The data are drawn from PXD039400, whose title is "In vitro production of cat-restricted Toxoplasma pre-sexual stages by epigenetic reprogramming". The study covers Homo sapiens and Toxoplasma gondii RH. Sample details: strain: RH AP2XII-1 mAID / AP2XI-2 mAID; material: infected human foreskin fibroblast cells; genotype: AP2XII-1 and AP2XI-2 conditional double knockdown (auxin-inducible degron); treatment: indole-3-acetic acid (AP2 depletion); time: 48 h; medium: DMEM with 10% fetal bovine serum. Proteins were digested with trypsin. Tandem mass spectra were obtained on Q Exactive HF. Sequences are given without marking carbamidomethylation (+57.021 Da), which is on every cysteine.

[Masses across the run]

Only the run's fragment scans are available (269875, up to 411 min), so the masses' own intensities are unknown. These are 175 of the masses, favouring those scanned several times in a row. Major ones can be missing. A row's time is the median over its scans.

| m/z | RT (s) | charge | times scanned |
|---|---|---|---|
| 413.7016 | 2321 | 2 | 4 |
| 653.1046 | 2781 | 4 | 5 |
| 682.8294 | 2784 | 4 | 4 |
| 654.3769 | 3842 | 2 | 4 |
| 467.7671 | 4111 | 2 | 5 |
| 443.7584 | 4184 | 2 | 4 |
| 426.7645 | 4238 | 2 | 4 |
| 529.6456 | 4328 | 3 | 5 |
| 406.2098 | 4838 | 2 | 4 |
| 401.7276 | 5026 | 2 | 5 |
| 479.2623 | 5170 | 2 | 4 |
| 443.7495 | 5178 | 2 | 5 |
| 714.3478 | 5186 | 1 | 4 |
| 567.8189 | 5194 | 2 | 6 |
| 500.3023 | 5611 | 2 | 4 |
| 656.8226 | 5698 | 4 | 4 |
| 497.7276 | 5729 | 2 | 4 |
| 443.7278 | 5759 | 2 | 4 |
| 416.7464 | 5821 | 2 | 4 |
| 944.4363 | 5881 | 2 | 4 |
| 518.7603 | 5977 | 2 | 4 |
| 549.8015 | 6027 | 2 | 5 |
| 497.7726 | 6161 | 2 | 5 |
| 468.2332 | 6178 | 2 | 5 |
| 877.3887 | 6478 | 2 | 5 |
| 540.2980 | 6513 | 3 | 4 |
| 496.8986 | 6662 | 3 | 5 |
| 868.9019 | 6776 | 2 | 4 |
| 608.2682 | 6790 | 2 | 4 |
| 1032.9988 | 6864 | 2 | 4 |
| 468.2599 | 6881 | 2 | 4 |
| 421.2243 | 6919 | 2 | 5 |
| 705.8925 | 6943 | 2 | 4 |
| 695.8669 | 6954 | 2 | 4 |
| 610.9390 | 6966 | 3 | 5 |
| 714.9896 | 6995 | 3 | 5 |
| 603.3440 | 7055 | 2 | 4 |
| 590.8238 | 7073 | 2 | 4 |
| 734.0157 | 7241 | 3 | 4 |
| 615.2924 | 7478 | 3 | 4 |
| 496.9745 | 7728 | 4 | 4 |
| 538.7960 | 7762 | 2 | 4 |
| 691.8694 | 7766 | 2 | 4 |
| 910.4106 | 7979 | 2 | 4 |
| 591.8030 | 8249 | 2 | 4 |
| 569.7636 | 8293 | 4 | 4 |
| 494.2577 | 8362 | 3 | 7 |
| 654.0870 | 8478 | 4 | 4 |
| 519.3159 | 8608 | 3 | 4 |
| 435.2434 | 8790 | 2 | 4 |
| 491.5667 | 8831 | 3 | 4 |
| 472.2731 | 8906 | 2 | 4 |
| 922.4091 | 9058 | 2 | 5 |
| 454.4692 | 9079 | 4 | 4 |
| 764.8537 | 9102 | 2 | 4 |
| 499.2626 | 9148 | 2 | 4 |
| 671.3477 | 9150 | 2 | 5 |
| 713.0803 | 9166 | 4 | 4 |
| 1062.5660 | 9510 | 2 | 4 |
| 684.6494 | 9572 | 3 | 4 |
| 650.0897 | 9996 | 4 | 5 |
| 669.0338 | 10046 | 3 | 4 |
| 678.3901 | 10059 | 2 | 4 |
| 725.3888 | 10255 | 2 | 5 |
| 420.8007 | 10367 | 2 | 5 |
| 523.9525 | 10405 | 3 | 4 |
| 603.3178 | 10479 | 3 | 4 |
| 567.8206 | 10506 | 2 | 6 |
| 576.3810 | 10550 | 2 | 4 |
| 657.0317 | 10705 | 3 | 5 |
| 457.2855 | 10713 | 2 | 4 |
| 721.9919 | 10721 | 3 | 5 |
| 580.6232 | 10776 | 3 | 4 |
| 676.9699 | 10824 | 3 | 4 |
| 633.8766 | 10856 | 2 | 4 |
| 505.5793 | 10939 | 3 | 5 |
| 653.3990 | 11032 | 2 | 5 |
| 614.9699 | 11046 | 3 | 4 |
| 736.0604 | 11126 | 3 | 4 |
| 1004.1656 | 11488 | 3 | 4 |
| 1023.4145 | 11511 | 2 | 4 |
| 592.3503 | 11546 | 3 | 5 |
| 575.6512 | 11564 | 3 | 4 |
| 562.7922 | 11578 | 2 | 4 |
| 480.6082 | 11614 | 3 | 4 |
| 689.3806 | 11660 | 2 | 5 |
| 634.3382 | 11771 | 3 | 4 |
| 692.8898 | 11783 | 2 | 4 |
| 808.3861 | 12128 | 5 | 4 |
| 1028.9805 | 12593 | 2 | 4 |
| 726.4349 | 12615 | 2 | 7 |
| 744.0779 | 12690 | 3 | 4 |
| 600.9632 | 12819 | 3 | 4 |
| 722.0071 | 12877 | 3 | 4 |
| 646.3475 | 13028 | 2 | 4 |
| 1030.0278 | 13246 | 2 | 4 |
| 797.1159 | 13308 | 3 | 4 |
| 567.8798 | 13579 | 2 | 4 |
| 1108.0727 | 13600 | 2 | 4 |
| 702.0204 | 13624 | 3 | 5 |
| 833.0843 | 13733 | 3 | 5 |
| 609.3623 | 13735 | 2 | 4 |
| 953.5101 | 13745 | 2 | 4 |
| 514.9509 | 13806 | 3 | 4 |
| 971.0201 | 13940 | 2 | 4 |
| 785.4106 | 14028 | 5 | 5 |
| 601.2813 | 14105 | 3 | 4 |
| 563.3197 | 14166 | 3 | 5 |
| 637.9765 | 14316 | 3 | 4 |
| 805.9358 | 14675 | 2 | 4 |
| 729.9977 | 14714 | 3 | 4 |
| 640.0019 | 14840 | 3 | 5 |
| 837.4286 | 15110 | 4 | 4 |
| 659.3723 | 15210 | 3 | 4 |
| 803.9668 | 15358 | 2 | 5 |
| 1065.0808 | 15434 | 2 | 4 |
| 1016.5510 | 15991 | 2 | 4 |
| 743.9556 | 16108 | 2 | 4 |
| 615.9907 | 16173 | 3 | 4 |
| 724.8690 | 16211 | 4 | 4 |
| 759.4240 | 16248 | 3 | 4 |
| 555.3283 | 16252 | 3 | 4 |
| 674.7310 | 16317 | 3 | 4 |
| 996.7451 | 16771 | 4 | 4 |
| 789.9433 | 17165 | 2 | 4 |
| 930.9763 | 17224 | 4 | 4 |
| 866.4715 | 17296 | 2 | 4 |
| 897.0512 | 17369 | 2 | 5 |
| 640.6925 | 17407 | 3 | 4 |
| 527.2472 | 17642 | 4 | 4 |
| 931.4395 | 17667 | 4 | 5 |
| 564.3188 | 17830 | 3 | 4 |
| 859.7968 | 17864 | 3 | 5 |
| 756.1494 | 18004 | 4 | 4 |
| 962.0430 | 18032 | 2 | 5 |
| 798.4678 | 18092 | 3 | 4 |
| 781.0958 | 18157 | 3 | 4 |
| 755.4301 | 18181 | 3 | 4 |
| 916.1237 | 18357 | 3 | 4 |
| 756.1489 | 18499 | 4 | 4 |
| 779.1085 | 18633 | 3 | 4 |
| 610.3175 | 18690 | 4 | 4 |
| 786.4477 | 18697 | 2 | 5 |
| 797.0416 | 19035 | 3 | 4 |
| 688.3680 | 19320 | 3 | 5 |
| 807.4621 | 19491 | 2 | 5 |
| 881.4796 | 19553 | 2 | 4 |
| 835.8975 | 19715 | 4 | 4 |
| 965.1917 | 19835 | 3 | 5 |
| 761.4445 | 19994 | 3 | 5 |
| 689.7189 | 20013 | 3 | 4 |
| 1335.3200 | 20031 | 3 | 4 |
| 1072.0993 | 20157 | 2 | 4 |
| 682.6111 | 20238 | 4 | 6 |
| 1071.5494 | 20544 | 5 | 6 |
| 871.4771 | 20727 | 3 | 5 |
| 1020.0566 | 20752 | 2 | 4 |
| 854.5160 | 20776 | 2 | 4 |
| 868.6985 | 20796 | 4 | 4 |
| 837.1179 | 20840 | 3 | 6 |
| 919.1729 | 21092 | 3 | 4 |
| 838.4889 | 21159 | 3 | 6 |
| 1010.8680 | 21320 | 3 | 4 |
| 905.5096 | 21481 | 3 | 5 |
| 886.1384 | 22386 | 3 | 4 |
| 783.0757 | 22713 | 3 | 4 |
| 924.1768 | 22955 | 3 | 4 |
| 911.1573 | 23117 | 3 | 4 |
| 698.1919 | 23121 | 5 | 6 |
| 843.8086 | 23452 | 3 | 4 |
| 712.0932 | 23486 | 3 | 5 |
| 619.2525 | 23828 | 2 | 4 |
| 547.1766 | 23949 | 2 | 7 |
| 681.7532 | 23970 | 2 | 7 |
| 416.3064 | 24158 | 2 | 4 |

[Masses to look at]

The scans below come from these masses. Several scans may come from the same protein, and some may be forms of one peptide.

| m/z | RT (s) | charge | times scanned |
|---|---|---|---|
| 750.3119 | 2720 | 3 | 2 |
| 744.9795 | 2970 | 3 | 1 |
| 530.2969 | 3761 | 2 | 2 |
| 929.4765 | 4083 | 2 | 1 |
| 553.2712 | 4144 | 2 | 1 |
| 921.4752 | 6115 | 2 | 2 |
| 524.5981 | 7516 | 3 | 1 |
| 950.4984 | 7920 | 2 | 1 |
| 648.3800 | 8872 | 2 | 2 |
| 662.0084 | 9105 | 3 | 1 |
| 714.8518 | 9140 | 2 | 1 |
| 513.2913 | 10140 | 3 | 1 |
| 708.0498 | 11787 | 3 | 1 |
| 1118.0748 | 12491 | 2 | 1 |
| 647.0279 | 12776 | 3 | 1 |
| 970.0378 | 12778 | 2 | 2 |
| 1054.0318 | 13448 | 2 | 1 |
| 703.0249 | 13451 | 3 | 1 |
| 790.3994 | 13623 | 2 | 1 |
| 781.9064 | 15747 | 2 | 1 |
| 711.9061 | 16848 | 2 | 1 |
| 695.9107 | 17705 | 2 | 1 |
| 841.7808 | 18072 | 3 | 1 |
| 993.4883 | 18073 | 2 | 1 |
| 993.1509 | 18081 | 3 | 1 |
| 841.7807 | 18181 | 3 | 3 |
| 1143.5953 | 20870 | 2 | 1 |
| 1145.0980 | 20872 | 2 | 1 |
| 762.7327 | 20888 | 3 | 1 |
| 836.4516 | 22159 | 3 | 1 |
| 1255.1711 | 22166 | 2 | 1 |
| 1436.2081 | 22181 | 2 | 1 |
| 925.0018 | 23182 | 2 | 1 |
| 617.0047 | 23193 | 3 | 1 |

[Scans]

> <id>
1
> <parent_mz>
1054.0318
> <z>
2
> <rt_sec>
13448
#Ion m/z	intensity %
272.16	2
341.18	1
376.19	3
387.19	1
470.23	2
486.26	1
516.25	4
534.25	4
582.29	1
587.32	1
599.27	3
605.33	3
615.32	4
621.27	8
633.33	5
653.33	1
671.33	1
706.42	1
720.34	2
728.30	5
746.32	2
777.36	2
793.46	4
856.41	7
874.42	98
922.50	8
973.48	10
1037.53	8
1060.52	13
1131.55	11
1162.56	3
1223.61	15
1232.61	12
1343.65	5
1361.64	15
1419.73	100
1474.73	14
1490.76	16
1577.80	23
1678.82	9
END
Fragment ions:
- b3, 272.16
- internal SVPG, 341.18
- internal LFD, 376.19
- y3-H2O, 387.19
- internal PGVSE, 470.23
- b5-H2O, 516.25
- b5, 534.25
- internal PGVSEE, 599.27
- a6, 605.33
- b6-H2O, 615.32
- y5, 621.27
- b6, 633.33
- y6, 720.34
- y7, 777.36
- y8-H2O, 856.41
- y8, 874.42
- y9, 973.48
- y10, 1060.52
- y11, 1131.55
- y12, 1232.61
- y13-H2O, 1343.65
- y13, 1361.64
- y14, 1474.73
Best match: SALFDVIETASVPGVSEEEK
How sure: almost certain
Alternative assignments: none in contention

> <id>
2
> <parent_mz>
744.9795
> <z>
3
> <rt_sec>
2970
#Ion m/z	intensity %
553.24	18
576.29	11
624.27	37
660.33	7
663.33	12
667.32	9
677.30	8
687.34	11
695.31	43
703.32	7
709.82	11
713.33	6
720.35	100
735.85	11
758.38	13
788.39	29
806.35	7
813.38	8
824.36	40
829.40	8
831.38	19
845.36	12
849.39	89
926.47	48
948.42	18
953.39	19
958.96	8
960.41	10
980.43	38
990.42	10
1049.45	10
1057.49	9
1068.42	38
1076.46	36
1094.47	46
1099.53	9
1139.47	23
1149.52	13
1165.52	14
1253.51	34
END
Fragment ions:
- b5, 553.24
- y4, 576.29
- b6, 624.27
- y5, 663.33
- a7, 667.32
- b7-H2O, 677.30
- b7, 695.31
- y6-NH3, 703.32
- y6, 720.35
- b8-H2O, 806.35
- b8, 824.36
- y7-H2O, 831.38
- y7, 849.39
- b9, 953.39
- y8, 980.43
- b10, 1068.42
- y9-H2O, 1076.46
- y9, 1094.47
- b11, 1139.47
- y10, 1165.52
- b12, 1253.51
Best match: HASQEAAEEDANMEGSCQIR
How sure: almost certain
Alternative assignments: none in contention

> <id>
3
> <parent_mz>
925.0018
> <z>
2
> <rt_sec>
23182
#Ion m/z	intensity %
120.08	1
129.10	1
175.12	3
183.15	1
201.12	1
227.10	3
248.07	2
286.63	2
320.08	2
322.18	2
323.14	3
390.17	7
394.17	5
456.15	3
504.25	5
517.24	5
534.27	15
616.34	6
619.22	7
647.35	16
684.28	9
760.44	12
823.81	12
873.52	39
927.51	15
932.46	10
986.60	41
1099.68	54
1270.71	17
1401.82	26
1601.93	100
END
Fragment ions:
- imm. F, 120.08
- y1, 175.12
- internal PE, 227.10
- b2, 248.07
- internal PEY, 390.17
- b4-H2O, 456.15
- y4-NH3, 517.24
- y4, 534.27
- internal PEYLL, 616.34
- b5-H2O, 619.22
- y5, 647.35
- y6, 760.44
- y7, 873.52
- y8, 986.60
- y9, 1099.68
- y13, 1601.93
Best match: SCPEYLLLLLLPFDR
How sure: almost certain
Alternative assignments: none in contention

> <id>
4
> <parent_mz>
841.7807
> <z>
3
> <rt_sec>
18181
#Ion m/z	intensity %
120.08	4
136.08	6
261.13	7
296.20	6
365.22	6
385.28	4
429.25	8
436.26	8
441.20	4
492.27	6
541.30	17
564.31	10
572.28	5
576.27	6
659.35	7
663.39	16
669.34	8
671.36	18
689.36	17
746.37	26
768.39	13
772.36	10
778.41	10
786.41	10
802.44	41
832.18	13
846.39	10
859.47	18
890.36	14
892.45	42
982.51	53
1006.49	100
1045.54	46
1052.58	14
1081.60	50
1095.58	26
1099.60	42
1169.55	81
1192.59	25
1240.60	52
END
Fragment ions:
- imm. F, 120.08
- imm. Y, 136.08
- b3-H2O, 296.20
- y3, 365.22
- y4, 436.26
- y5, 564.31
- y10-H2O(2+), 576.27
- y6, 663.39
- b6, 689.36
- y7, 778.41
- b7, 802.44
- y8, 892.45
- b9-H2O, 982.51
- y9, 1006.49
- b10-H2O, 1081.60
- b10, 1099.60
- y10, 1169.55
- y11, 1240.60
Best match: ITVVEM(+15.99)LPTVLAAYNNDVQAFAK
How sure: almost certain
Alternative assignments: none in contention

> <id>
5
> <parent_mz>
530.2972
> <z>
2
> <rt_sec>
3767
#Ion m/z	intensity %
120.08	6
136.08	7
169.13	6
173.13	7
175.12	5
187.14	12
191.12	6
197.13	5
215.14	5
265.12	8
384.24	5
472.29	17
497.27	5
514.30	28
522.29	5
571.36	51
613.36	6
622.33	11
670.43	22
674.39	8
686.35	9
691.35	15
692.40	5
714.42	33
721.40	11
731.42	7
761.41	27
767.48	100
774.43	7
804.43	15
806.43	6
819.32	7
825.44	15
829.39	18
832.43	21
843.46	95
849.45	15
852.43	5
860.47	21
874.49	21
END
Fragment ions:
- imm. Y, 136.08
- y1, 175.12
- a2, 265.12
- y7(2+), 384.24
- y4, 472.29
- y5, 571.36
- y6, 670.43
- y7, 767.48
Best match: YEPVVISPR
How sure: almost certain
Alternative assignments: none in contention

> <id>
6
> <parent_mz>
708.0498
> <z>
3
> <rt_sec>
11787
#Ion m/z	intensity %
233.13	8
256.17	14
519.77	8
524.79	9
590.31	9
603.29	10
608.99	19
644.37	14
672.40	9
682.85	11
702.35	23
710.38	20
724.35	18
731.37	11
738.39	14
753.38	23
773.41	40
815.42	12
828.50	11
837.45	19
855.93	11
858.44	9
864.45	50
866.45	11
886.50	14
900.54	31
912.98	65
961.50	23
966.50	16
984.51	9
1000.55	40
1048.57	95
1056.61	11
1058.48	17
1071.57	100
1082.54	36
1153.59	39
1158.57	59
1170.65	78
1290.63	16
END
Fragment ions:
- y6, 590.31
- y17(3+), 608.99
- y7, 753.38
- y16-NH3(2+), 855.93
- b16-NH3(2+), 858.44
- y16(2+), 864.45
- y8, 866.45
- y17(2+), 912.98
- y18(2+), 961.50
- y10, 1082.54
- y11, 1153.59
- y12, 1290.63
Best match: LSPPPLVQHADTLYEAATAK
How sure: highly likely
Alternative assignments: none in contention

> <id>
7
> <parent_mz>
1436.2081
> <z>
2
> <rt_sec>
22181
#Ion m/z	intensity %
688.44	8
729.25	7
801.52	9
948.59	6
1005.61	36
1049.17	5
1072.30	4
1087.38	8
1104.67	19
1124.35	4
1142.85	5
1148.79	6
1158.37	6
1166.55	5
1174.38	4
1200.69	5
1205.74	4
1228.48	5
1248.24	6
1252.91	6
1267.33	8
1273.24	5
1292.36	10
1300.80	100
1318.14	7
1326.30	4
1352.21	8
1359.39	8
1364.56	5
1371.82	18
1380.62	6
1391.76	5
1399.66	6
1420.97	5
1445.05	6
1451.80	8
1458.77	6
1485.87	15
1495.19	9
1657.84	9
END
Fragment ions:
- y6, 688.44
- internal PEEEED, 729.25
- y7, 801.52
- y8, 948.59
- y9, 1005.61
- y10, 1104.67
- y12, 1300.80
- y13, 1371.82
- y14, 1485.87
Best match: AVPEEEEDQDDENAPVVGFLSLLSLR
How sure: highly likely
Alternative assignments: none in contention

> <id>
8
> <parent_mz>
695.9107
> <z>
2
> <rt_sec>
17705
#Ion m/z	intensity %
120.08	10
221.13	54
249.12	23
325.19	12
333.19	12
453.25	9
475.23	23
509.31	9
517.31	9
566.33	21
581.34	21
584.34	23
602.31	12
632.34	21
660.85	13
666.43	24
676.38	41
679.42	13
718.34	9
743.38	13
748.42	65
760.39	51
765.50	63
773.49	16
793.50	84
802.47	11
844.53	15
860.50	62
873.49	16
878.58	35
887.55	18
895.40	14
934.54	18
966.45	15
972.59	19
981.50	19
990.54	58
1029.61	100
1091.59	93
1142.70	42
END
Fragment ions:
- imm. F, 120.08
- a2, 221.13
- b2, 249.12
- y2, 333.19
- y6, 773.49
- y7, 844.53
- y9, 972.59
- y10, 1029.61
- y11, 1142.70
Best match: TFLGGAATLLLWK
How sure: almost certain
Alternative assignments: none in contention

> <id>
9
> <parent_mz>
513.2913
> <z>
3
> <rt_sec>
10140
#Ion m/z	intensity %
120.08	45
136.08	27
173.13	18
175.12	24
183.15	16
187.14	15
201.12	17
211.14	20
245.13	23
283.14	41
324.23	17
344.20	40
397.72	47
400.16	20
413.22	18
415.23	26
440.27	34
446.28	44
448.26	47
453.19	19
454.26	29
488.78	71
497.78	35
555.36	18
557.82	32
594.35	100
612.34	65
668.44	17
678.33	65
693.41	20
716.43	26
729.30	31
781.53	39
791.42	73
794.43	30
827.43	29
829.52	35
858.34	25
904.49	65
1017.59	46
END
Fragment ions:
- imm. F, 120.08
- imm. Y, 136.08
- a2, 283.14
- internal LPL, 324.23
- y3, 413.22
- y9(2+), 557.82
- y5, 678.33
- y6, 791.42
- y8, 1017.59
Best match: FYLPLLIHQHEK
How sure: almost certain
Alternative assignments: none in contention

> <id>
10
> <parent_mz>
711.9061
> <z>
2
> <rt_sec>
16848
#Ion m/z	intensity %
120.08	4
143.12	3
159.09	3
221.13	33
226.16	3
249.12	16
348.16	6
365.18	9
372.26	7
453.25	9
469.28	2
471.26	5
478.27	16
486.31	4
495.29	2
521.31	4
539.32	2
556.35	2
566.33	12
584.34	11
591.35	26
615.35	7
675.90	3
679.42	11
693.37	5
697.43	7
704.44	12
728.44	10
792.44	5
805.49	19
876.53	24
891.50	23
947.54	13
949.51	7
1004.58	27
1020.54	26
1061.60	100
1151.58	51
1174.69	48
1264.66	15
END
Relative to scan 8, this peptide measures about 31.99 Da heavier. Recurring here: that scan's b2. Shifted by that mass: that scan's y2 to 365.18, y6 to 805.49, y7 to 876.53, y9 to 1004.58, y10 to 1061.60.
Fragment ions:
- imm. F, 120.08
- imm. W, 159.09
- a2, 221.13
- b2, 249.12
- y2-NH3, 348.16
- y2, 365.18
- y3, 478.27
- y4, 591.35
- y5, 704.44
- y6, 805.49
- y7, 876.53
- y9, 1004.58
- y10, 1061.60
- y11, 1174.69
Best match: TFLGGAATLLLW(+31.99)K
How sure: highly likely
Alternative assignments: none in contention

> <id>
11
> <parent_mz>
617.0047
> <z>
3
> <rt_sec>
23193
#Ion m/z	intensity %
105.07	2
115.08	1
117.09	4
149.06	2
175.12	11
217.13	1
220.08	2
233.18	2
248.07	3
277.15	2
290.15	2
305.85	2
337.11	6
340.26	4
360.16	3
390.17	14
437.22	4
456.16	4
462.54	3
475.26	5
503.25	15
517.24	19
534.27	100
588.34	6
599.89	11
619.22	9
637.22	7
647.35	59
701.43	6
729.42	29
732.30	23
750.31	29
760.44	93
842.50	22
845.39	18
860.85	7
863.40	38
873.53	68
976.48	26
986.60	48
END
Same neutral mass as scan 3, in a different charge state and at about the same time. The peaks in common include that scan's b2, y4, y5, y6, y7 and y8.
Fragment ions:
- a2, 220.08
- b2, 248.07
- internal YL, 277.15
- y2, 290.15
- internal LLL, 340.26
- internal PFD, 360.16
- internal PEY, 390.17
- y3, 437.22
- b4-H2O, 456.16
- internal PEYL, 503.25
- y4-NH3, 517.24
- y4, 534.27
- b5-H2O, 619.22
- b5, 637.22
- y5, 647.35
- internal PEYLLL, 729.42
- b6-H2O, 732.30
- b6, 750.31
- y6, 760.44
- b7-H2O, 845.39
- b7, 863.40
- y7, 873.53
- b8, 976.48
- y8, 986.60
Best match: SCPEYLLLLLLPFDR
How sure: almost certain
Alternative assignments: none in contention

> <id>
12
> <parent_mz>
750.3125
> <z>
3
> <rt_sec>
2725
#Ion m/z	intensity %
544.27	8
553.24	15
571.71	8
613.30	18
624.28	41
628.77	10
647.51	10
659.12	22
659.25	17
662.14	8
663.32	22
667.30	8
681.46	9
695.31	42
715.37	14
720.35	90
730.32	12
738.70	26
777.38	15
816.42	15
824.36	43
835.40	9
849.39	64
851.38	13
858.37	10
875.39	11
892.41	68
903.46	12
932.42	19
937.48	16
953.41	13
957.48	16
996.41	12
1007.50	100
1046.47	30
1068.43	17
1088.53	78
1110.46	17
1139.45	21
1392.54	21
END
Against scan 2, this peptide measures about 16.00 Da heavier. The peaks in common include scan 2's b7, b8, b9, b10, b11, y5, y6 and y7. Shifted by that mass: scan 2's y8 to 996.41, y9 to 1110.46.
Fragment ions:
- b5, 553.24
- b6, 624.28
- y5, 663.32
- b7, 695.31
- y6, 720.35
- b8, 824.36
- y7, 849.39
- y8-CH4SO, 932.42
- b9, 953.41
- y8, 996.41
- y9-CH4SO, 1046.47
- b10, 1068.43
- y9, 1110.46
- b11, 1139.45
Best match: HASQEAAEEDANM(+15.99)EGSCQIR
How sure: almost certain
Alternative assignments: none in contention

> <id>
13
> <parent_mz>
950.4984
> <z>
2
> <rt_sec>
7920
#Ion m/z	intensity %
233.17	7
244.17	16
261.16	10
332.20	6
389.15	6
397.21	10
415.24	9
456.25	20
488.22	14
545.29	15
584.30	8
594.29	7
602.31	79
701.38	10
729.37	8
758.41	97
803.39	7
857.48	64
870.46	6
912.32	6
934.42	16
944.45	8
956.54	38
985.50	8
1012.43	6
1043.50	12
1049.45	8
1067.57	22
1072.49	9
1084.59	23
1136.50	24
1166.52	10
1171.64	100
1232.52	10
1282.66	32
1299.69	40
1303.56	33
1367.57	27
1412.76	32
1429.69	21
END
Fragment ions:
- internal DLC, 389.15
- b4, 488.22
- y5, 545.29
- y6-H2O, 584.30
- y6, 602.31
- y7, 701.38
- b6, 729.37
- y8, 758.41
- y9, 857.48
- b8, 944.45
- y10, 956.54
- y11-NH3, 1067.57
- y11, 1084.59
- y12, 1171.64
- y13-NH3, 1282.66
- y13, 1299.69
- y14, 1412.76
Best match: VDLCLQSQVVGVGPDSVK
How sure: almost certain
Alternative assignments: none in contention

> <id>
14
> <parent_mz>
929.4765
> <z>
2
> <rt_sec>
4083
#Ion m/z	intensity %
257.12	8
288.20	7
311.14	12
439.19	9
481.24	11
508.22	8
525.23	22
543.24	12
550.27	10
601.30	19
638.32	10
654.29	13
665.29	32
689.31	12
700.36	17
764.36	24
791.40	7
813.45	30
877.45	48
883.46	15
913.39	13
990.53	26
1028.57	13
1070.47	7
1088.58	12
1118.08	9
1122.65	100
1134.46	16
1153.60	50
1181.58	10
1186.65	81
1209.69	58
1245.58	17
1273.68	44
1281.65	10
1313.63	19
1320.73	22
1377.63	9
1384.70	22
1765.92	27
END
Fragment ions:
- b3-H2O, 311.14
- b4-H2O, 439.19
- y4, 550.27
- y5-CH4SO, 601.30
- b6-H2O, 654.29
- y5, 665.29
- y6-CH4SO, 700.36
- y6, 764.36
- y7-CH4SO, 813.45
- y7, 877.45
- y8, 990.53
- y10-CH4SO, 1122.65
- y10, 1186.65
- y11-CH4SO, 1209.69
- y11, 1273.68
- y12-NH3, 1384.70
Best match: EAQQQSPVILVDQQM(+15.99)K
How sure: highly likely
Alternative assignments: none in contention

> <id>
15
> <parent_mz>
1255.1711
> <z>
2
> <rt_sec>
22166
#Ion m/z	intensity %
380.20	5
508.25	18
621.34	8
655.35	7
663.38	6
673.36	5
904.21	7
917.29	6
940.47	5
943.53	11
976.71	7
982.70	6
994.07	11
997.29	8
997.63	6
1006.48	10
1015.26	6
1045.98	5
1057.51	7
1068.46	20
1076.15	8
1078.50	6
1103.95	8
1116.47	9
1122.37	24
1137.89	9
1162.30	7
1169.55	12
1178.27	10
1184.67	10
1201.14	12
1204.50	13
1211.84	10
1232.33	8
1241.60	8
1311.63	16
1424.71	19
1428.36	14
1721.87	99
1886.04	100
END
Fragment ions:
- b6-H2O, 655.35
- y6, 663.38
- b6, 673.36
- y9, 1006.48
- y10, 1169.55
- y12, 1311.63
- y13, 1424.71
- y16, 1721.87
Best match: ITVVEMLPTVLAAYNNDVQAFAK at M+2
How sure: highly likely
Alternative assignments: none in contention

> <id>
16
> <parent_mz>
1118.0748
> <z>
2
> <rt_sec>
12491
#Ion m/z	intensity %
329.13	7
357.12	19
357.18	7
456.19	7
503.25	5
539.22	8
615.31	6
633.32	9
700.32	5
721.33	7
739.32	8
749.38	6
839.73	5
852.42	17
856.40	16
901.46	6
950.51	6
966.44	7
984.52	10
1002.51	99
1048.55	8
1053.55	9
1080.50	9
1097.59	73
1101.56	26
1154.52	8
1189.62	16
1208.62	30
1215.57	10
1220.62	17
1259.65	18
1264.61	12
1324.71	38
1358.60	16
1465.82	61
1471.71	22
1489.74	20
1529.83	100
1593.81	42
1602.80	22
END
Relative to scan 1, this peptide measures about 128.09 Da heavier. Recurring here: that scan's b6. Moved by the same mass: scan 1's y5 to 749.38 (y6 here), y8 to 1002.51 (y9 here), y9 to 1101.56 (y10 here), y11 to 1259.65 (y12 here), y13 to 1489.74 (y14 here).
Fragment ions:
- b6-H2O, 615.31
- b6, 633.32
- y6, 749.38
- y9, 1002.51
- y10, 1101.56
- y12, 1259.65
- y14-H2O, 1471.71
- y14, 1489.74
- y15, 1602.80
Best match: SALFDVIETASVPGVSEEEKK
How sure: highly likely
Alternative assignments: none in contention

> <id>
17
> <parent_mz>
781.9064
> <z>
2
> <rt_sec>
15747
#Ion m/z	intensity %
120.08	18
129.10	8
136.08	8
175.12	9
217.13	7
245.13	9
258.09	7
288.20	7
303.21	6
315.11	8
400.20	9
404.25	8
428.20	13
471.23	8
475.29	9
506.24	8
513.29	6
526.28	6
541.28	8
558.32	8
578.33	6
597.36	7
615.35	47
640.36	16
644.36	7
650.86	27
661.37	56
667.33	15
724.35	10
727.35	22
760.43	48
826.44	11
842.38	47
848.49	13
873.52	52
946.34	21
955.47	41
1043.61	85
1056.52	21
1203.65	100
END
Fragment ions:
- y1-H2O, 129.10
- internal PCG, 315.11
- y4, 404.25
- internal PCGL, 428.20
- y5, 475.29
- internal PCGLL, 541.28
- y12(2+), 650.86
- y6, 661.37
- y7, 760.43
- y8, 873.52
- y10, 1043.61
- y11, 1203.65
Best match: EMPCGLLVWASGIK at M+2
How sure: almost certain
Alternative assignments: none in contention

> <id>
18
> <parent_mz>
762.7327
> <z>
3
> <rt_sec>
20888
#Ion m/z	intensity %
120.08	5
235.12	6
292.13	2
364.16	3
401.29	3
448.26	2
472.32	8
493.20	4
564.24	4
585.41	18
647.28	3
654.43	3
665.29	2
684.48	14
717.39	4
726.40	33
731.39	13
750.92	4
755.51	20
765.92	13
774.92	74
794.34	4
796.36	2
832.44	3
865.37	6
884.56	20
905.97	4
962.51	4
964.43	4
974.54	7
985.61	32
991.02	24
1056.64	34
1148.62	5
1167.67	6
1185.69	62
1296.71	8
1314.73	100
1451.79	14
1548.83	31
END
Fragment ions:
- imm. F, 120.08
- internal PH, 235.12
- internal SFG, 292.13
- internal PHE, 364.16
- y3, 401.29
- y4, 472.32
- internal PHEE, 493.20
- internal PHEEA, 564.24
- y5, 585.41
- internal PHEEAT, 665.29
- y6, 684.48
- y13-H2O(2+), 717.39
- y13(2+), 726.40
- y7, 755.51
- y14-H2O(2+), 765.92
- y14(2+), 774.92
- y15(2+), 832.44
- y8, 884.56
- y16(2+), 905.97
- y17(2+), 962.51
- y9, 985.61
- y18(2+), 991.02
- y10, 1056.64
- y11-H2O, 1167.67
- y11, 1185.69
- y12-H2O, 1296.71
- y12, 1314.73
- y13, 1451.79
- y14, 1548.83
Best match: ASFGLFDPHEEATEAVLALLR
How sure: almost certain
Alternative assignments: none in contention

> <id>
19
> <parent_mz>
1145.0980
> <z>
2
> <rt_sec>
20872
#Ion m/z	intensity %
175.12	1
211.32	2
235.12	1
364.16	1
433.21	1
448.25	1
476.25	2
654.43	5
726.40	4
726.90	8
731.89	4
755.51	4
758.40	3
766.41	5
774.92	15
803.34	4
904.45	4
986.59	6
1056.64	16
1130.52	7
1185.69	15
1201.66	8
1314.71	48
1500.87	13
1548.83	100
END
Fragment ions:
- y1, 175.12
- internal PH, 235.12
- internal PHE, 364.16
- internal GLFD, 433.21
- b5, 476.25
- y13(2+), 726.40
- y13(2+) isotope, 726.90
- y7, 755.51
- y14-NH3(2+), 766.41
- y14(2+), 774.92
- y10, 1056.64
- y11, 1185.69
- y12, 1314.71
- y14, 1548.83
Best match: ASFGLFDPHEEATEAVLALLR at M+3
How sure: highly likely
Alternative assignments: none in contention

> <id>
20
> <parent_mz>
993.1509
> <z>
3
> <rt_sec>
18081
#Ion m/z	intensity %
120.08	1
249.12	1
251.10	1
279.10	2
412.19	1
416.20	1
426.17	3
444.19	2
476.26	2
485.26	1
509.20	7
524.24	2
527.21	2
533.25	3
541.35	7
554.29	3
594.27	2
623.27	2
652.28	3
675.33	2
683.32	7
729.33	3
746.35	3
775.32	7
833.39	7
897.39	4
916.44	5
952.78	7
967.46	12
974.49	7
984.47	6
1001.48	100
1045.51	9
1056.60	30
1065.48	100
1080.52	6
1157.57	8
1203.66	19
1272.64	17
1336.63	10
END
Fragment ions:
- imm. F, 120.08
- a2, 251.10
- b2, 279.10
- internal VCVG, 416.20
- b3, 426.17
- internal PSVC, 444.19
- b4-H2O, 509.20
- y10-H2O(2+), 524.24
- b4, 527.21
- y10(2+), 533.25
- b6, 775.32
- y8-CH4SO, 833.39
- y8, 897.39
- b8-H2O, 967.46
- y10-CH4SO, 1001.48
- y10, 1065.48
- b9-H2O, 1080.52
- y13-CH4SO, 1272.64
- y13, 1336.63
Best match: DYFTFTPLLPSVCVGTLPASACM(+15.99)TGVR at M+1
How sure: highly likely
Alternative assignments: none in contention

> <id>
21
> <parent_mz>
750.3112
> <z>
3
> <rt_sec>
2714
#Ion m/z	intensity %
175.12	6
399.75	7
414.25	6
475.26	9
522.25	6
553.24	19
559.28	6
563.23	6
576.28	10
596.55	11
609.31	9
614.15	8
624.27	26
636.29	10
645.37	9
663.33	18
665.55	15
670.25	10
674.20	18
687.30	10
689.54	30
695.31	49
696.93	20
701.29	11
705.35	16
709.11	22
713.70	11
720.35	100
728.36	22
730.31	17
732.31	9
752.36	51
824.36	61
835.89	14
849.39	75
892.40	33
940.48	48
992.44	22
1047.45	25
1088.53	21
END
Same precursor as scan 12 and at about the same time. Shared peaks include scan 12's b5, b6, b7, b8, y5, y6 and y7.
Fragment ions:
- y1, 175.12
- b5, 553.24
- y4-NH3, 559.28
- y4, 576.28
- b6, 624.27
- y5, 663.33
- b7, 695.31
- y6, 720.35
- b8, 824.36
- y7, 849.39
Best match: HASQEAAEEDANM(+15.99)EGSCQIR
How sure: highly likely
Alternative assignments: none in contention

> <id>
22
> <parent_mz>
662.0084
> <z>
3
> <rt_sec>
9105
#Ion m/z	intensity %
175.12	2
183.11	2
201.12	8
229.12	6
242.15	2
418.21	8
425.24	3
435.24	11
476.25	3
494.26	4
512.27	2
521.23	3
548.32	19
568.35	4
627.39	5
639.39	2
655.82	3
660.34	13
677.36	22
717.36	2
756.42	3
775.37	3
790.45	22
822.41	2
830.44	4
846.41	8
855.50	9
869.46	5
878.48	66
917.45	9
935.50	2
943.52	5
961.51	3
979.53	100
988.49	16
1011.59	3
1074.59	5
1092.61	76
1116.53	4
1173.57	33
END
Fragment ions:
- y1, 175.12
- b3, 242.15
- y12(2+), 655.82
- y5, 660.34
- y6, 775.37
- y15(2+), 822.41
- y7, 846.41
- y8, 917.45
- y9, 988.49
- y10, 1116.53
- y11, 1173.57
Best match: GALVYLGHGQAAADIEGWR
How sure: almost certain
Alternative assignments: none in contention

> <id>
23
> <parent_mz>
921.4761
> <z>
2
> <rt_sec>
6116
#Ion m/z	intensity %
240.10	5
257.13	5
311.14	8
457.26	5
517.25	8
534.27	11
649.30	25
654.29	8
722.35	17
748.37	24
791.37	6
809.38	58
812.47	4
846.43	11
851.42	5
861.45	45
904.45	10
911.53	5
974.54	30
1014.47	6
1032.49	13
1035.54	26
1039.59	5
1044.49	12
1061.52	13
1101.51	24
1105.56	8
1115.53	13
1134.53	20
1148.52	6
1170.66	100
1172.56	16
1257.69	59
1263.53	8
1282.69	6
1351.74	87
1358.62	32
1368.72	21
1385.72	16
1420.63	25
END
Against scan 14, this peptide measures about 16.00 Da lighter. Moved by the same mass: scan 14's y4 to 534.27, y5 to 649.30, y6 to 748.37, y7 to 861.45, y8 to 974.54.
Fragment ions:
- internal QQ, 257.13
- b3-H2O, 311.14
- y4-NH3, 517.25
- y4, 534.27
- y5, 649.30
- b6-H2O, 654.29
- y6, 748.37
- y7, 861.45
- y8, 974.54
- y10, 1170.66
- y11, 1257.69
- y12-NH3, 1368.72
Best match: EAQQQSPVILVDQQMK
How sure: highly likely
Alternative assignments: none in contention

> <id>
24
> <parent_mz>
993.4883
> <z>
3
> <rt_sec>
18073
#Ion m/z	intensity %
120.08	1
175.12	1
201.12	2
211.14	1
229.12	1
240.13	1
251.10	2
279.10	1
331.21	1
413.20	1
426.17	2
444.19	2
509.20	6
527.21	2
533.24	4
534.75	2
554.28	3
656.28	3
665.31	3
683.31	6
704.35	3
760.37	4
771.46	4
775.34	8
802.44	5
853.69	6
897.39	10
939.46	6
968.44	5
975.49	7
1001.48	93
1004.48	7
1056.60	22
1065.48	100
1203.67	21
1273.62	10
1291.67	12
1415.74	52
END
Fragment ions:
- imm. F, 120.08
- y1, 175.12
- a2, 251.10
- b2, 279.10
- y3, 331.21
- b3, 426.17
- internal PSVC, 444.19
- b4-H2O, 509.20
- b4, 527.21
- y10(2+), 533.24
- b5-H2O, 656.28
- b6, 775.34
- y8, 897.39
- y9, 968.44
- y10-CH4SO, 1001.48
- y10, 1065.48
Best match: DYFTFTPLLPSVCVGTLPASACM(+15.99)TGVR at M+2
How sure: highly likely
Alternative assignments: none in contention

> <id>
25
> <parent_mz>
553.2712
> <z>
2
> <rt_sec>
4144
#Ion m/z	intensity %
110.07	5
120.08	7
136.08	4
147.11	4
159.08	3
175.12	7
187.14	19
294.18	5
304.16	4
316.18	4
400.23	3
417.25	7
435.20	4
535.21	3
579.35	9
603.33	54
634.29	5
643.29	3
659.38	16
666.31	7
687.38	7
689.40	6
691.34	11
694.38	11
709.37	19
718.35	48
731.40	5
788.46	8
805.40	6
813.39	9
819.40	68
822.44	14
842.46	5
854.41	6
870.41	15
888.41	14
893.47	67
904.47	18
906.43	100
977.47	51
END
Fragment ions:
- y1, 175.12
- y2, 304.16
- y3-NH3, 400.23
- y3, 417.25
- y4, 603.33
- y5, 718.35
- y6, 819.40
- y7-H2O, 888.41
- y7, 906.43
- y8, 977.47
Best match: GAASTDWLER
How sure: almost certain
Alternative assignments: none in contention

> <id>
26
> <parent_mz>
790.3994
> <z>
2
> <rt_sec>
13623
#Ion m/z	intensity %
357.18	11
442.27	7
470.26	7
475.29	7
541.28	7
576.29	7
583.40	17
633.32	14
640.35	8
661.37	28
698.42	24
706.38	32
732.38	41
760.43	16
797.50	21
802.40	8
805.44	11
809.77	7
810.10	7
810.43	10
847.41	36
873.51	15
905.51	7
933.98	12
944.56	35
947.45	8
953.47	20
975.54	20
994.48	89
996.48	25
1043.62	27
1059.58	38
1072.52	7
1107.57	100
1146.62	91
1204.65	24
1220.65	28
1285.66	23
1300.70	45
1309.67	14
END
Fragment ions:
- y5, 475.29
- y6, 661.37
- y7, 760.43
- y8, 873.51
- y10, 1043.62
- y12, 1300.70
Best match: EM(+15.99)PCGLLVWASGIK at M+3
How sure: more likely than not
Alternative assignments: none in contention

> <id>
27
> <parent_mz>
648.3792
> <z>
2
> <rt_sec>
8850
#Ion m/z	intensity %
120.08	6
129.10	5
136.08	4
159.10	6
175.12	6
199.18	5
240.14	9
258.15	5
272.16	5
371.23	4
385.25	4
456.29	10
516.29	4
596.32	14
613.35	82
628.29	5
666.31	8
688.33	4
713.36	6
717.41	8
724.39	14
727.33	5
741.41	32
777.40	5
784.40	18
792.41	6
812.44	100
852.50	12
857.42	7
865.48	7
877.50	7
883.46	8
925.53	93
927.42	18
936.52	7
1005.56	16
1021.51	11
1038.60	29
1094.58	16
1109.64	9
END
Fragment ions:
- imm. F, 120.08
- b3-H2O, 240.14
- b3, 258.15
- internal SAL, 272.16
- b4, 371.23
- internal SALL, 385.25
- y4, 516.29
- y5-NH3, 596.32
- y5, 613.35
- y6-NH3, 724.39
- y6, 741.41
- y7, 812.44
- b9, 877.50
- y8, 925.53
- y9, 1038.60
- y10, 1109.64
Best match: VSALLAQPPRPF
How sure: almost certain
Alternative assignments: none in contention

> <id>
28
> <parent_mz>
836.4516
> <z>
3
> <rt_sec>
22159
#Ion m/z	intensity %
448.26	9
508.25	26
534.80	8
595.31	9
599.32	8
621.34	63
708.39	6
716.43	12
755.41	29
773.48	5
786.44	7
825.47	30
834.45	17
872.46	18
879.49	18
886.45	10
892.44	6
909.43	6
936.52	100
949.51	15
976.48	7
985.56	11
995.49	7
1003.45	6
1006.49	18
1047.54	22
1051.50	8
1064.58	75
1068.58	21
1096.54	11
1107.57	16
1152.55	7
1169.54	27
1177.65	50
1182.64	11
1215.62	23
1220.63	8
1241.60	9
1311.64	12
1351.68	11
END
Compared with scan 4, this peptide measures about 15.99 Da lighter. Shared peaks include that scan's y8, y9 and y10. Moved by the same mass: scan 4's b7 to 786.44.
Fragment ions:
- b7, 786.44
- y8, 892.44
- y9, 1006.49
- y10-NH3, 1152.55
- y10, 1169.54
- y12, 1311.64
Best match: ITVVEMLPTVLAAYNNDVQAFAK
How sure: about even
Alternative assignments: none in contention

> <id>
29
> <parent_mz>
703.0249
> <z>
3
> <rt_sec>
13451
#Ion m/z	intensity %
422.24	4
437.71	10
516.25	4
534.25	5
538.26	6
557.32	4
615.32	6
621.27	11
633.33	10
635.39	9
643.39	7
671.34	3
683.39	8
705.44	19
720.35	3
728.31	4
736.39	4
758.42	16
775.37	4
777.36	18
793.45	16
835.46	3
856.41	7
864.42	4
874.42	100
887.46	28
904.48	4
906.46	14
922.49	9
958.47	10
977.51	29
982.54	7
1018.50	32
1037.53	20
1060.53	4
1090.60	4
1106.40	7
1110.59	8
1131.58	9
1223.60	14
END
Same neutral mass as scan 1, at another charge and at about the same time. Recurring here: that scan's b6, y5, y6, y7, y8 and y10.
Fragment ions:
- y8(2+), 437.71
- b5-H2O, 516.25
- b6-H2O, 615.32
- y5, 621.27
- b6, 633.33
- y6, 720.35
- y7, 777.36
- y8-H2O, 856.41
- y8, 874.42
- y10, 1060.53
Best match: SALFDVIETASVPGVSEEEK
How sure: highly likely
Alternative assignments: none in contention

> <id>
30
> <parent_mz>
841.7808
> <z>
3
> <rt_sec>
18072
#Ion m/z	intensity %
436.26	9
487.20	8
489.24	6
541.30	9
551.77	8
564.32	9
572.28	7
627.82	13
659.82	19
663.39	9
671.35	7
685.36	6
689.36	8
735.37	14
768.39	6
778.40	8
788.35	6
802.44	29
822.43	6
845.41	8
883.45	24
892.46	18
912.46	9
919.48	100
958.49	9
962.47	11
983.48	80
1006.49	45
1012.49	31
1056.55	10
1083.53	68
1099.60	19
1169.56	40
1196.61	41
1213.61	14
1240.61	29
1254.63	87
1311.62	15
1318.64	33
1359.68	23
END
Same precursor as scan 4, but 2 min earlier. Recurring here: scan 4's y4, y5, y6, y7, y8, y9, y10 and y11.
Fragment ions:
- y4, 436.26
- y5, 564.32
- y6, 663.39
- b6-H2O, 671.35
- b6, 689.36
- y7, 778.40
- b7, 802.44
- y8, 892.46
- y9, 1006.49
- b10, 1099.60
- y10, 1169.56
- y22-H2O(2+), 1196.61
- y11, 1240.61
- y12, 1311.62
Best match: ITVVEM(+15.99)LPTVLAAYNNDVQAFAK
How sure: almost certain
Alternative assignments: none in contention

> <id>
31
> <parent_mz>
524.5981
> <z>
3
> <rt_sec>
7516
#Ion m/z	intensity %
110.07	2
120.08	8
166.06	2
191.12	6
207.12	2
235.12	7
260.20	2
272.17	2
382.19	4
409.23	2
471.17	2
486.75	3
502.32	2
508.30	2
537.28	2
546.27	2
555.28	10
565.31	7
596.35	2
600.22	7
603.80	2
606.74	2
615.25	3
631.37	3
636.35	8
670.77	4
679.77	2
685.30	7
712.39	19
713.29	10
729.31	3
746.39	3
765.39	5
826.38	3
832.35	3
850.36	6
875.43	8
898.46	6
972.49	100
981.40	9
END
Fragment ions:
- imm. H, 110.07
- imm. F, 120.08
- a2, 191.12
- internal PH-CO, 207.12
- internal PH, 235.12
- y2, 260.20
- internal FPH, 382.19
- internal PEDE, 471.17
- y8(2+), 486.75
- y4, 502.32
- y9-H2O(2+), 546.27
- y9(2+), 555.28
- internal PEDEE, 600.22
- y10(2+), 603.80
- y5, 631.37
- y6, 746.39
- b7, 826.38
- y7, 875.43
- y8, 972.49
Best match: AFFPHPEDEELLK
How sure: almost certain
Alternative assignments: none in contention

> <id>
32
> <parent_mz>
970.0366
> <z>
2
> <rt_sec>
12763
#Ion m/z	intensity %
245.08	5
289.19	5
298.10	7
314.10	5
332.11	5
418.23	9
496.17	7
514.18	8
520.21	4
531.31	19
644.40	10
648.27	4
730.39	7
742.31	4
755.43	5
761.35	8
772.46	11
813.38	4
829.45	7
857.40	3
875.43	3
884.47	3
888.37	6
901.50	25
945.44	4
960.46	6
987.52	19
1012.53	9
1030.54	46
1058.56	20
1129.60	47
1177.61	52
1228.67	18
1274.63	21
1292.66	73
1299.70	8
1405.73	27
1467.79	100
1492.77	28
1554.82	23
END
Fragment ions:
- y8, 730.39
- y9, 829.45
- y11, 987.52
- y12, 1058.56
- y13, 1129.60
- y14, 1228.67
- y15, 1299.70
- y17, 1467.79
- y18, 1554.82
Best match: TGLLSPAAVAASAVASASPAAR
How sure: highly likely
Alternative assignments: none in contention
Further peaks fit a co-eluting peptide: EADESLNFEEQILEAAK/2 at m/z 968.47, with y3 289.19, y4 418.23, y5 531.31, y6 644.40, y7 772.46, y8 901.50, y9 1030.54, y10 1177.61

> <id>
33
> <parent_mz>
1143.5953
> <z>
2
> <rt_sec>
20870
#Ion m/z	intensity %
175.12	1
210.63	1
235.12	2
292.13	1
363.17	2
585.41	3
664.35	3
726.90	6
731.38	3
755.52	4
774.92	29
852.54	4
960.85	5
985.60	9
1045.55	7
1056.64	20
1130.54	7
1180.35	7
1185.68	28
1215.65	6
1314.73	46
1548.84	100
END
The same neutral mass as scan 18, in a different charge state and at about the same time. The peaks in common include scan 18's y5, y7, y9, y10, y11, y12, y14 and y14(2+).
Fragment ions:
- y1, 175.12
- internal PH, 235.12
- internal SFG, 292.13
- b4, 363.17
- y5, 585.41
- y7, 755.52
- y14(2+), 774.92
- y9, 985.60
- y10, 1056.64
- y11, 1185.68
- y12, 1314.73
- y14, 1548.84
Best match: ASFGLFDPHEEATEAVLALLR
How sure: highly likely
Alternative assignments: none in contention

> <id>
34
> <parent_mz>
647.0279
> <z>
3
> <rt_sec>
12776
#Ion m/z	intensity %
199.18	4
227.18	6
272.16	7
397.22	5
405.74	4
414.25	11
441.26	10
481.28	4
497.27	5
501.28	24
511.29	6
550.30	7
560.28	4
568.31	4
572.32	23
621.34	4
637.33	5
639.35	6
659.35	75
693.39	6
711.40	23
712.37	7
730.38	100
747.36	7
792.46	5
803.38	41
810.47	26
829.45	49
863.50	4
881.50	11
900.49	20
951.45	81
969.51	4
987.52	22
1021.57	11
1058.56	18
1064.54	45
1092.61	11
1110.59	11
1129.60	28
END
The same neutral mass as scan 32, in a different charge state and at about the same time. The peaks in common include that scan's y8, y9, y11, y12 and y13.
Fragment ions:
- internal LL-CO, 199.18
- internal LL, 227.18
- b3, 272.16
- y4-NH3, 397.22
- y4, 414.25
- internal PAAVAA, 481.28
- y5, 501.28
- y6, 572.32
- y7, 659.35
- b8-H2O, 693.39
- b8, 711.40
- y8, 730.38
- b9-H2O, 792.46
- b9, 810.47
- y9, 829.45
- b10-H2O, 863.50
- b10, 881.50
- y10, 900.49
- y11-H2O, 969.51
- y11, 987.52
- b12-H2O, 1021.57
- y12, 1058.56
- b13-H2O, 1092.61
- y13, 1129.60
Best match: TGLLSPAAVAASAVASASPAAR
How sure: almost certain
Alternative assignments: none in contention

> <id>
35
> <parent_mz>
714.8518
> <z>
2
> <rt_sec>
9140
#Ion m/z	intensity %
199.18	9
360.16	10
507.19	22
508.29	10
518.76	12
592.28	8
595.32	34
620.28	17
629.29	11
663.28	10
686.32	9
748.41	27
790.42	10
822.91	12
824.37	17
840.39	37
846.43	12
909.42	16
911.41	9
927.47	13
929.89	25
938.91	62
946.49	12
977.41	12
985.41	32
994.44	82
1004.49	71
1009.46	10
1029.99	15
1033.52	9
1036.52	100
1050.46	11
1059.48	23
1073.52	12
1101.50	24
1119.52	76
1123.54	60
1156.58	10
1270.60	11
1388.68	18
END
Fragment ions:
- y9(2+), 518.76
- y7, 840.39
- y9, 1036.52
- y10, 1123.54
- y11, 1270.60
Best match: SAFSPVSTWMSTK
How sure: more likely than not
Alternative assignments: none in contention

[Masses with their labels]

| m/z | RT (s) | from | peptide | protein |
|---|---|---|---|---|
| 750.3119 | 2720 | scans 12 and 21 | HASQEAAEEDANM(+15.99)EGSCQIR | P21-carboxy-terminal region-binding protein (A0A7J6K1H3) |
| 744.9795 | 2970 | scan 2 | HASQEAAEEDANMEGSCQIR | P21-carboxy-terminal region-binding protein (A0A7J6K1H3) |
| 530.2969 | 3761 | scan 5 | YEPVVISPR | NADH:ubiquinone reductase (non-electrogenic) (A0A7J6KFK7) |
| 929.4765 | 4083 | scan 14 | EAQQQSPVILVDQQM(+15.99)K | NADH:ubiquinone reductase (non-electrogenic) (A0A7J6KFK7) |
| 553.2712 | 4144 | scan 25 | GAASTDWLER | NADH:ubiquinone reductase (non-electrogenic) (A0A7J6KFK7) |
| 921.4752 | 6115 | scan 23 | EAQQQSPVILVDQQMK | NADH:ubiquinone reductase (non-electrogenic) (A0A7J6KFK7) |
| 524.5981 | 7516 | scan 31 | AFFPHPEDEELLK | P21-carboxy-terminal region-binding protein (A0A7J6K1H3) |
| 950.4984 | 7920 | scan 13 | VDLCLQSQVVGVGPDSVK | NADH:ubiquinone reductase (non-electrogenic) (A0A7J6KFK7) |
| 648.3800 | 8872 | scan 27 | VSALLAQPPRPF | NADH:ubiquinone reductase (non-electrogenic) (A0A7J6KFK7) |
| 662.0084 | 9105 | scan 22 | GALVYLGHGQAAADIEGWR | NADH:ubiquinone reductase (non-electrogenic) (A0A7J6KFK7) |
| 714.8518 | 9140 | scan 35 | SAFSPVSTWMSTK (uncertain) | NADH:ubiquinone reductase (non-electrogenic) (A0A7J6KFK7), if the peptide is right |
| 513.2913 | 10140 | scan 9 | FYLPLLIHQHEK | GLT8D2 |
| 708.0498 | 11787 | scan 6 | LSPPPLVQHADTLYEAATAK | NADH:ubiquinone reductase (non-electrogenic) (A0A7J6KFK7) |
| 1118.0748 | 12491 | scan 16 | SALFDVIETASVPGVSEEEKK | NADH:ubiquinone reductase (non-electrogenic) (A0A7J6KFK7) |
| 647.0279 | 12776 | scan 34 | TGLLSPAAVAASAVASASPAAR | NADH:ubiquinone reductase (non-electrogenic) (A0A7J6KFK7) |
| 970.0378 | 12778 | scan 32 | TGLLSPAAVAASAVASASPAAR | NADH:ubiquinone reductase (non-electrogenic) (A0A7J6KFK7) |
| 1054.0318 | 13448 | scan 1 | SALFDVIETASVPGVSEEEK | NADH:ubiquinone reductase (non-electrogenic) (A0A7J6KFK7) |
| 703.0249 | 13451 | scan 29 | SALFDVIETASVPGVSEEEK | NADH:ubiquinone reductase (non-electrogenic) (A0A7J6KFK7) |
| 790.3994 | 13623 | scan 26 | EM(+15.99)PCGLLVWASGIK at M+3 (uncertain) | NADH:ubiquinone reductase (non-electrogenic) (A0A7J6KFK7), if the peptide is right |
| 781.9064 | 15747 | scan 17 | EMPCGLLVWASGIK at M+2 | NADH:ubiquinone reductase (non-electrogenic) (A0A7J6KFK7) |
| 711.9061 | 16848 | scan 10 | TFLGGAATLLLW(+31.99)K | NADH:ubiquinone reductase (non-electrogenic) (A0A7J6KFK7) |
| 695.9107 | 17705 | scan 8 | TFLGGAATLLLWK | NADH:ubiquinone reductase (non-electrogenic) (A0A7J6KFK7) |
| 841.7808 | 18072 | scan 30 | ITVVEM(+15.99)LPTVLAAYNNDVQAFAK | NADH:ubiquinone reductase (non-electrogenic) (A0A7J6KFK7) |
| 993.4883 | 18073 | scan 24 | DYFTFTPLLPSVCVGTLPASACM(+15.99)TGVR at M+2 | NADH:ubiquinone reductase (non-electrogenic) (A0A7J6KFK7) |
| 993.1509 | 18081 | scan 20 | DYFTFTPLLPSVCVGTLPASACM(+15.99)TGVR at M+1 | NADH:ubiquinone reductase (non-electrogenic) (A0A7J6KFK7) |
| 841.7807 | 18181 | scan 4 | ITVVEM(+15.99)LPTVLAAYNNDVQAFAK | NADH:ubiquinone reductase (non-electrogenic) (A0A7J6KFK7) |
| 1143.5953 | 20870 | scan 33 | ASFGLFDPHEEATEAVLALLR | P21-carboxy-terminal region-binding protein (A0A7J6K1H3) |
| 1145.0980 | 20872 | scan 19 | ASFGLFDPHEEATEAVLALLR at M+3 | P21-carboxy-terminal region-binding protein (A0A7J6K1H3) |
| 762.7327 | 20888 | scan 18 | ASFGLFDPHEEATEAVLALLR | P21-carboxy-terminal region-binding protein (A0A7J6K1H3) |
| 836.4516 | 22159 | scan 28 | ITVVEMLPTVLAAYNNDVQAFAK (uncertain) | NADH:ubiquinone reductase (non-electrogenic) (A0A7J6KFK7), if the peptide is right |
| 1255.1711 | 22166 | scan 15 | ITVVEMLPTVLAAYNNDVQAFAK at M+2 | NADH:ubiquinone reductase (non-electrogenic) (A0A7J6KFK7) |
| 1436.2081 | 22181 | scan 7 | AVPEEEEDQDDENAPVVGFLSLLSLR | P21-carboxy-terminal region-binding protein (A0A7J6K1H3) |
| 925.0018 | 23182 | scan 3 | SCPEYLLLLLLPFDR | P21-carboxy-terminal region-binding protein (A0A7J6K1H3) |
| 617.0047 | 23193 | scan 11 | SCPEYLLLLLLPFDR | P21-carboxy-terminal region-binding protein (A0A7J6K1H3) |

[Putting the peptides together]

- Scans 1, 4, 5, 6, 8, 10, 13, 14, 15, 16, 17, 20, 22, 23, 24, 25, 27, 29, 30, 32 and 34: 14 peptides of NADH:ubiquinone reductase (non-electrogenic) (TGRH88_021940, A0A7J6KFK7, Toxoplasma gondii). These scans cover residues 39-50, 71-92, 122-157, 241-261, 303-325, 334-351, 365-378, 395-410, 426-455 and 541-572 of its 618 residues. Scans 26, 28 and 35 may belong here too.
- Scans 2, 3, 7, 11, 12, 18, 19, 21, 31 and 33: 5 peptides of P21-carboxy-terminal region-binding protein (TGRH88_047800, A0A7J6K1H3, Toxoplasma gondii). These scans cover residues 82-102, 136-161, 297-309 and 342-376 of its 394 residues.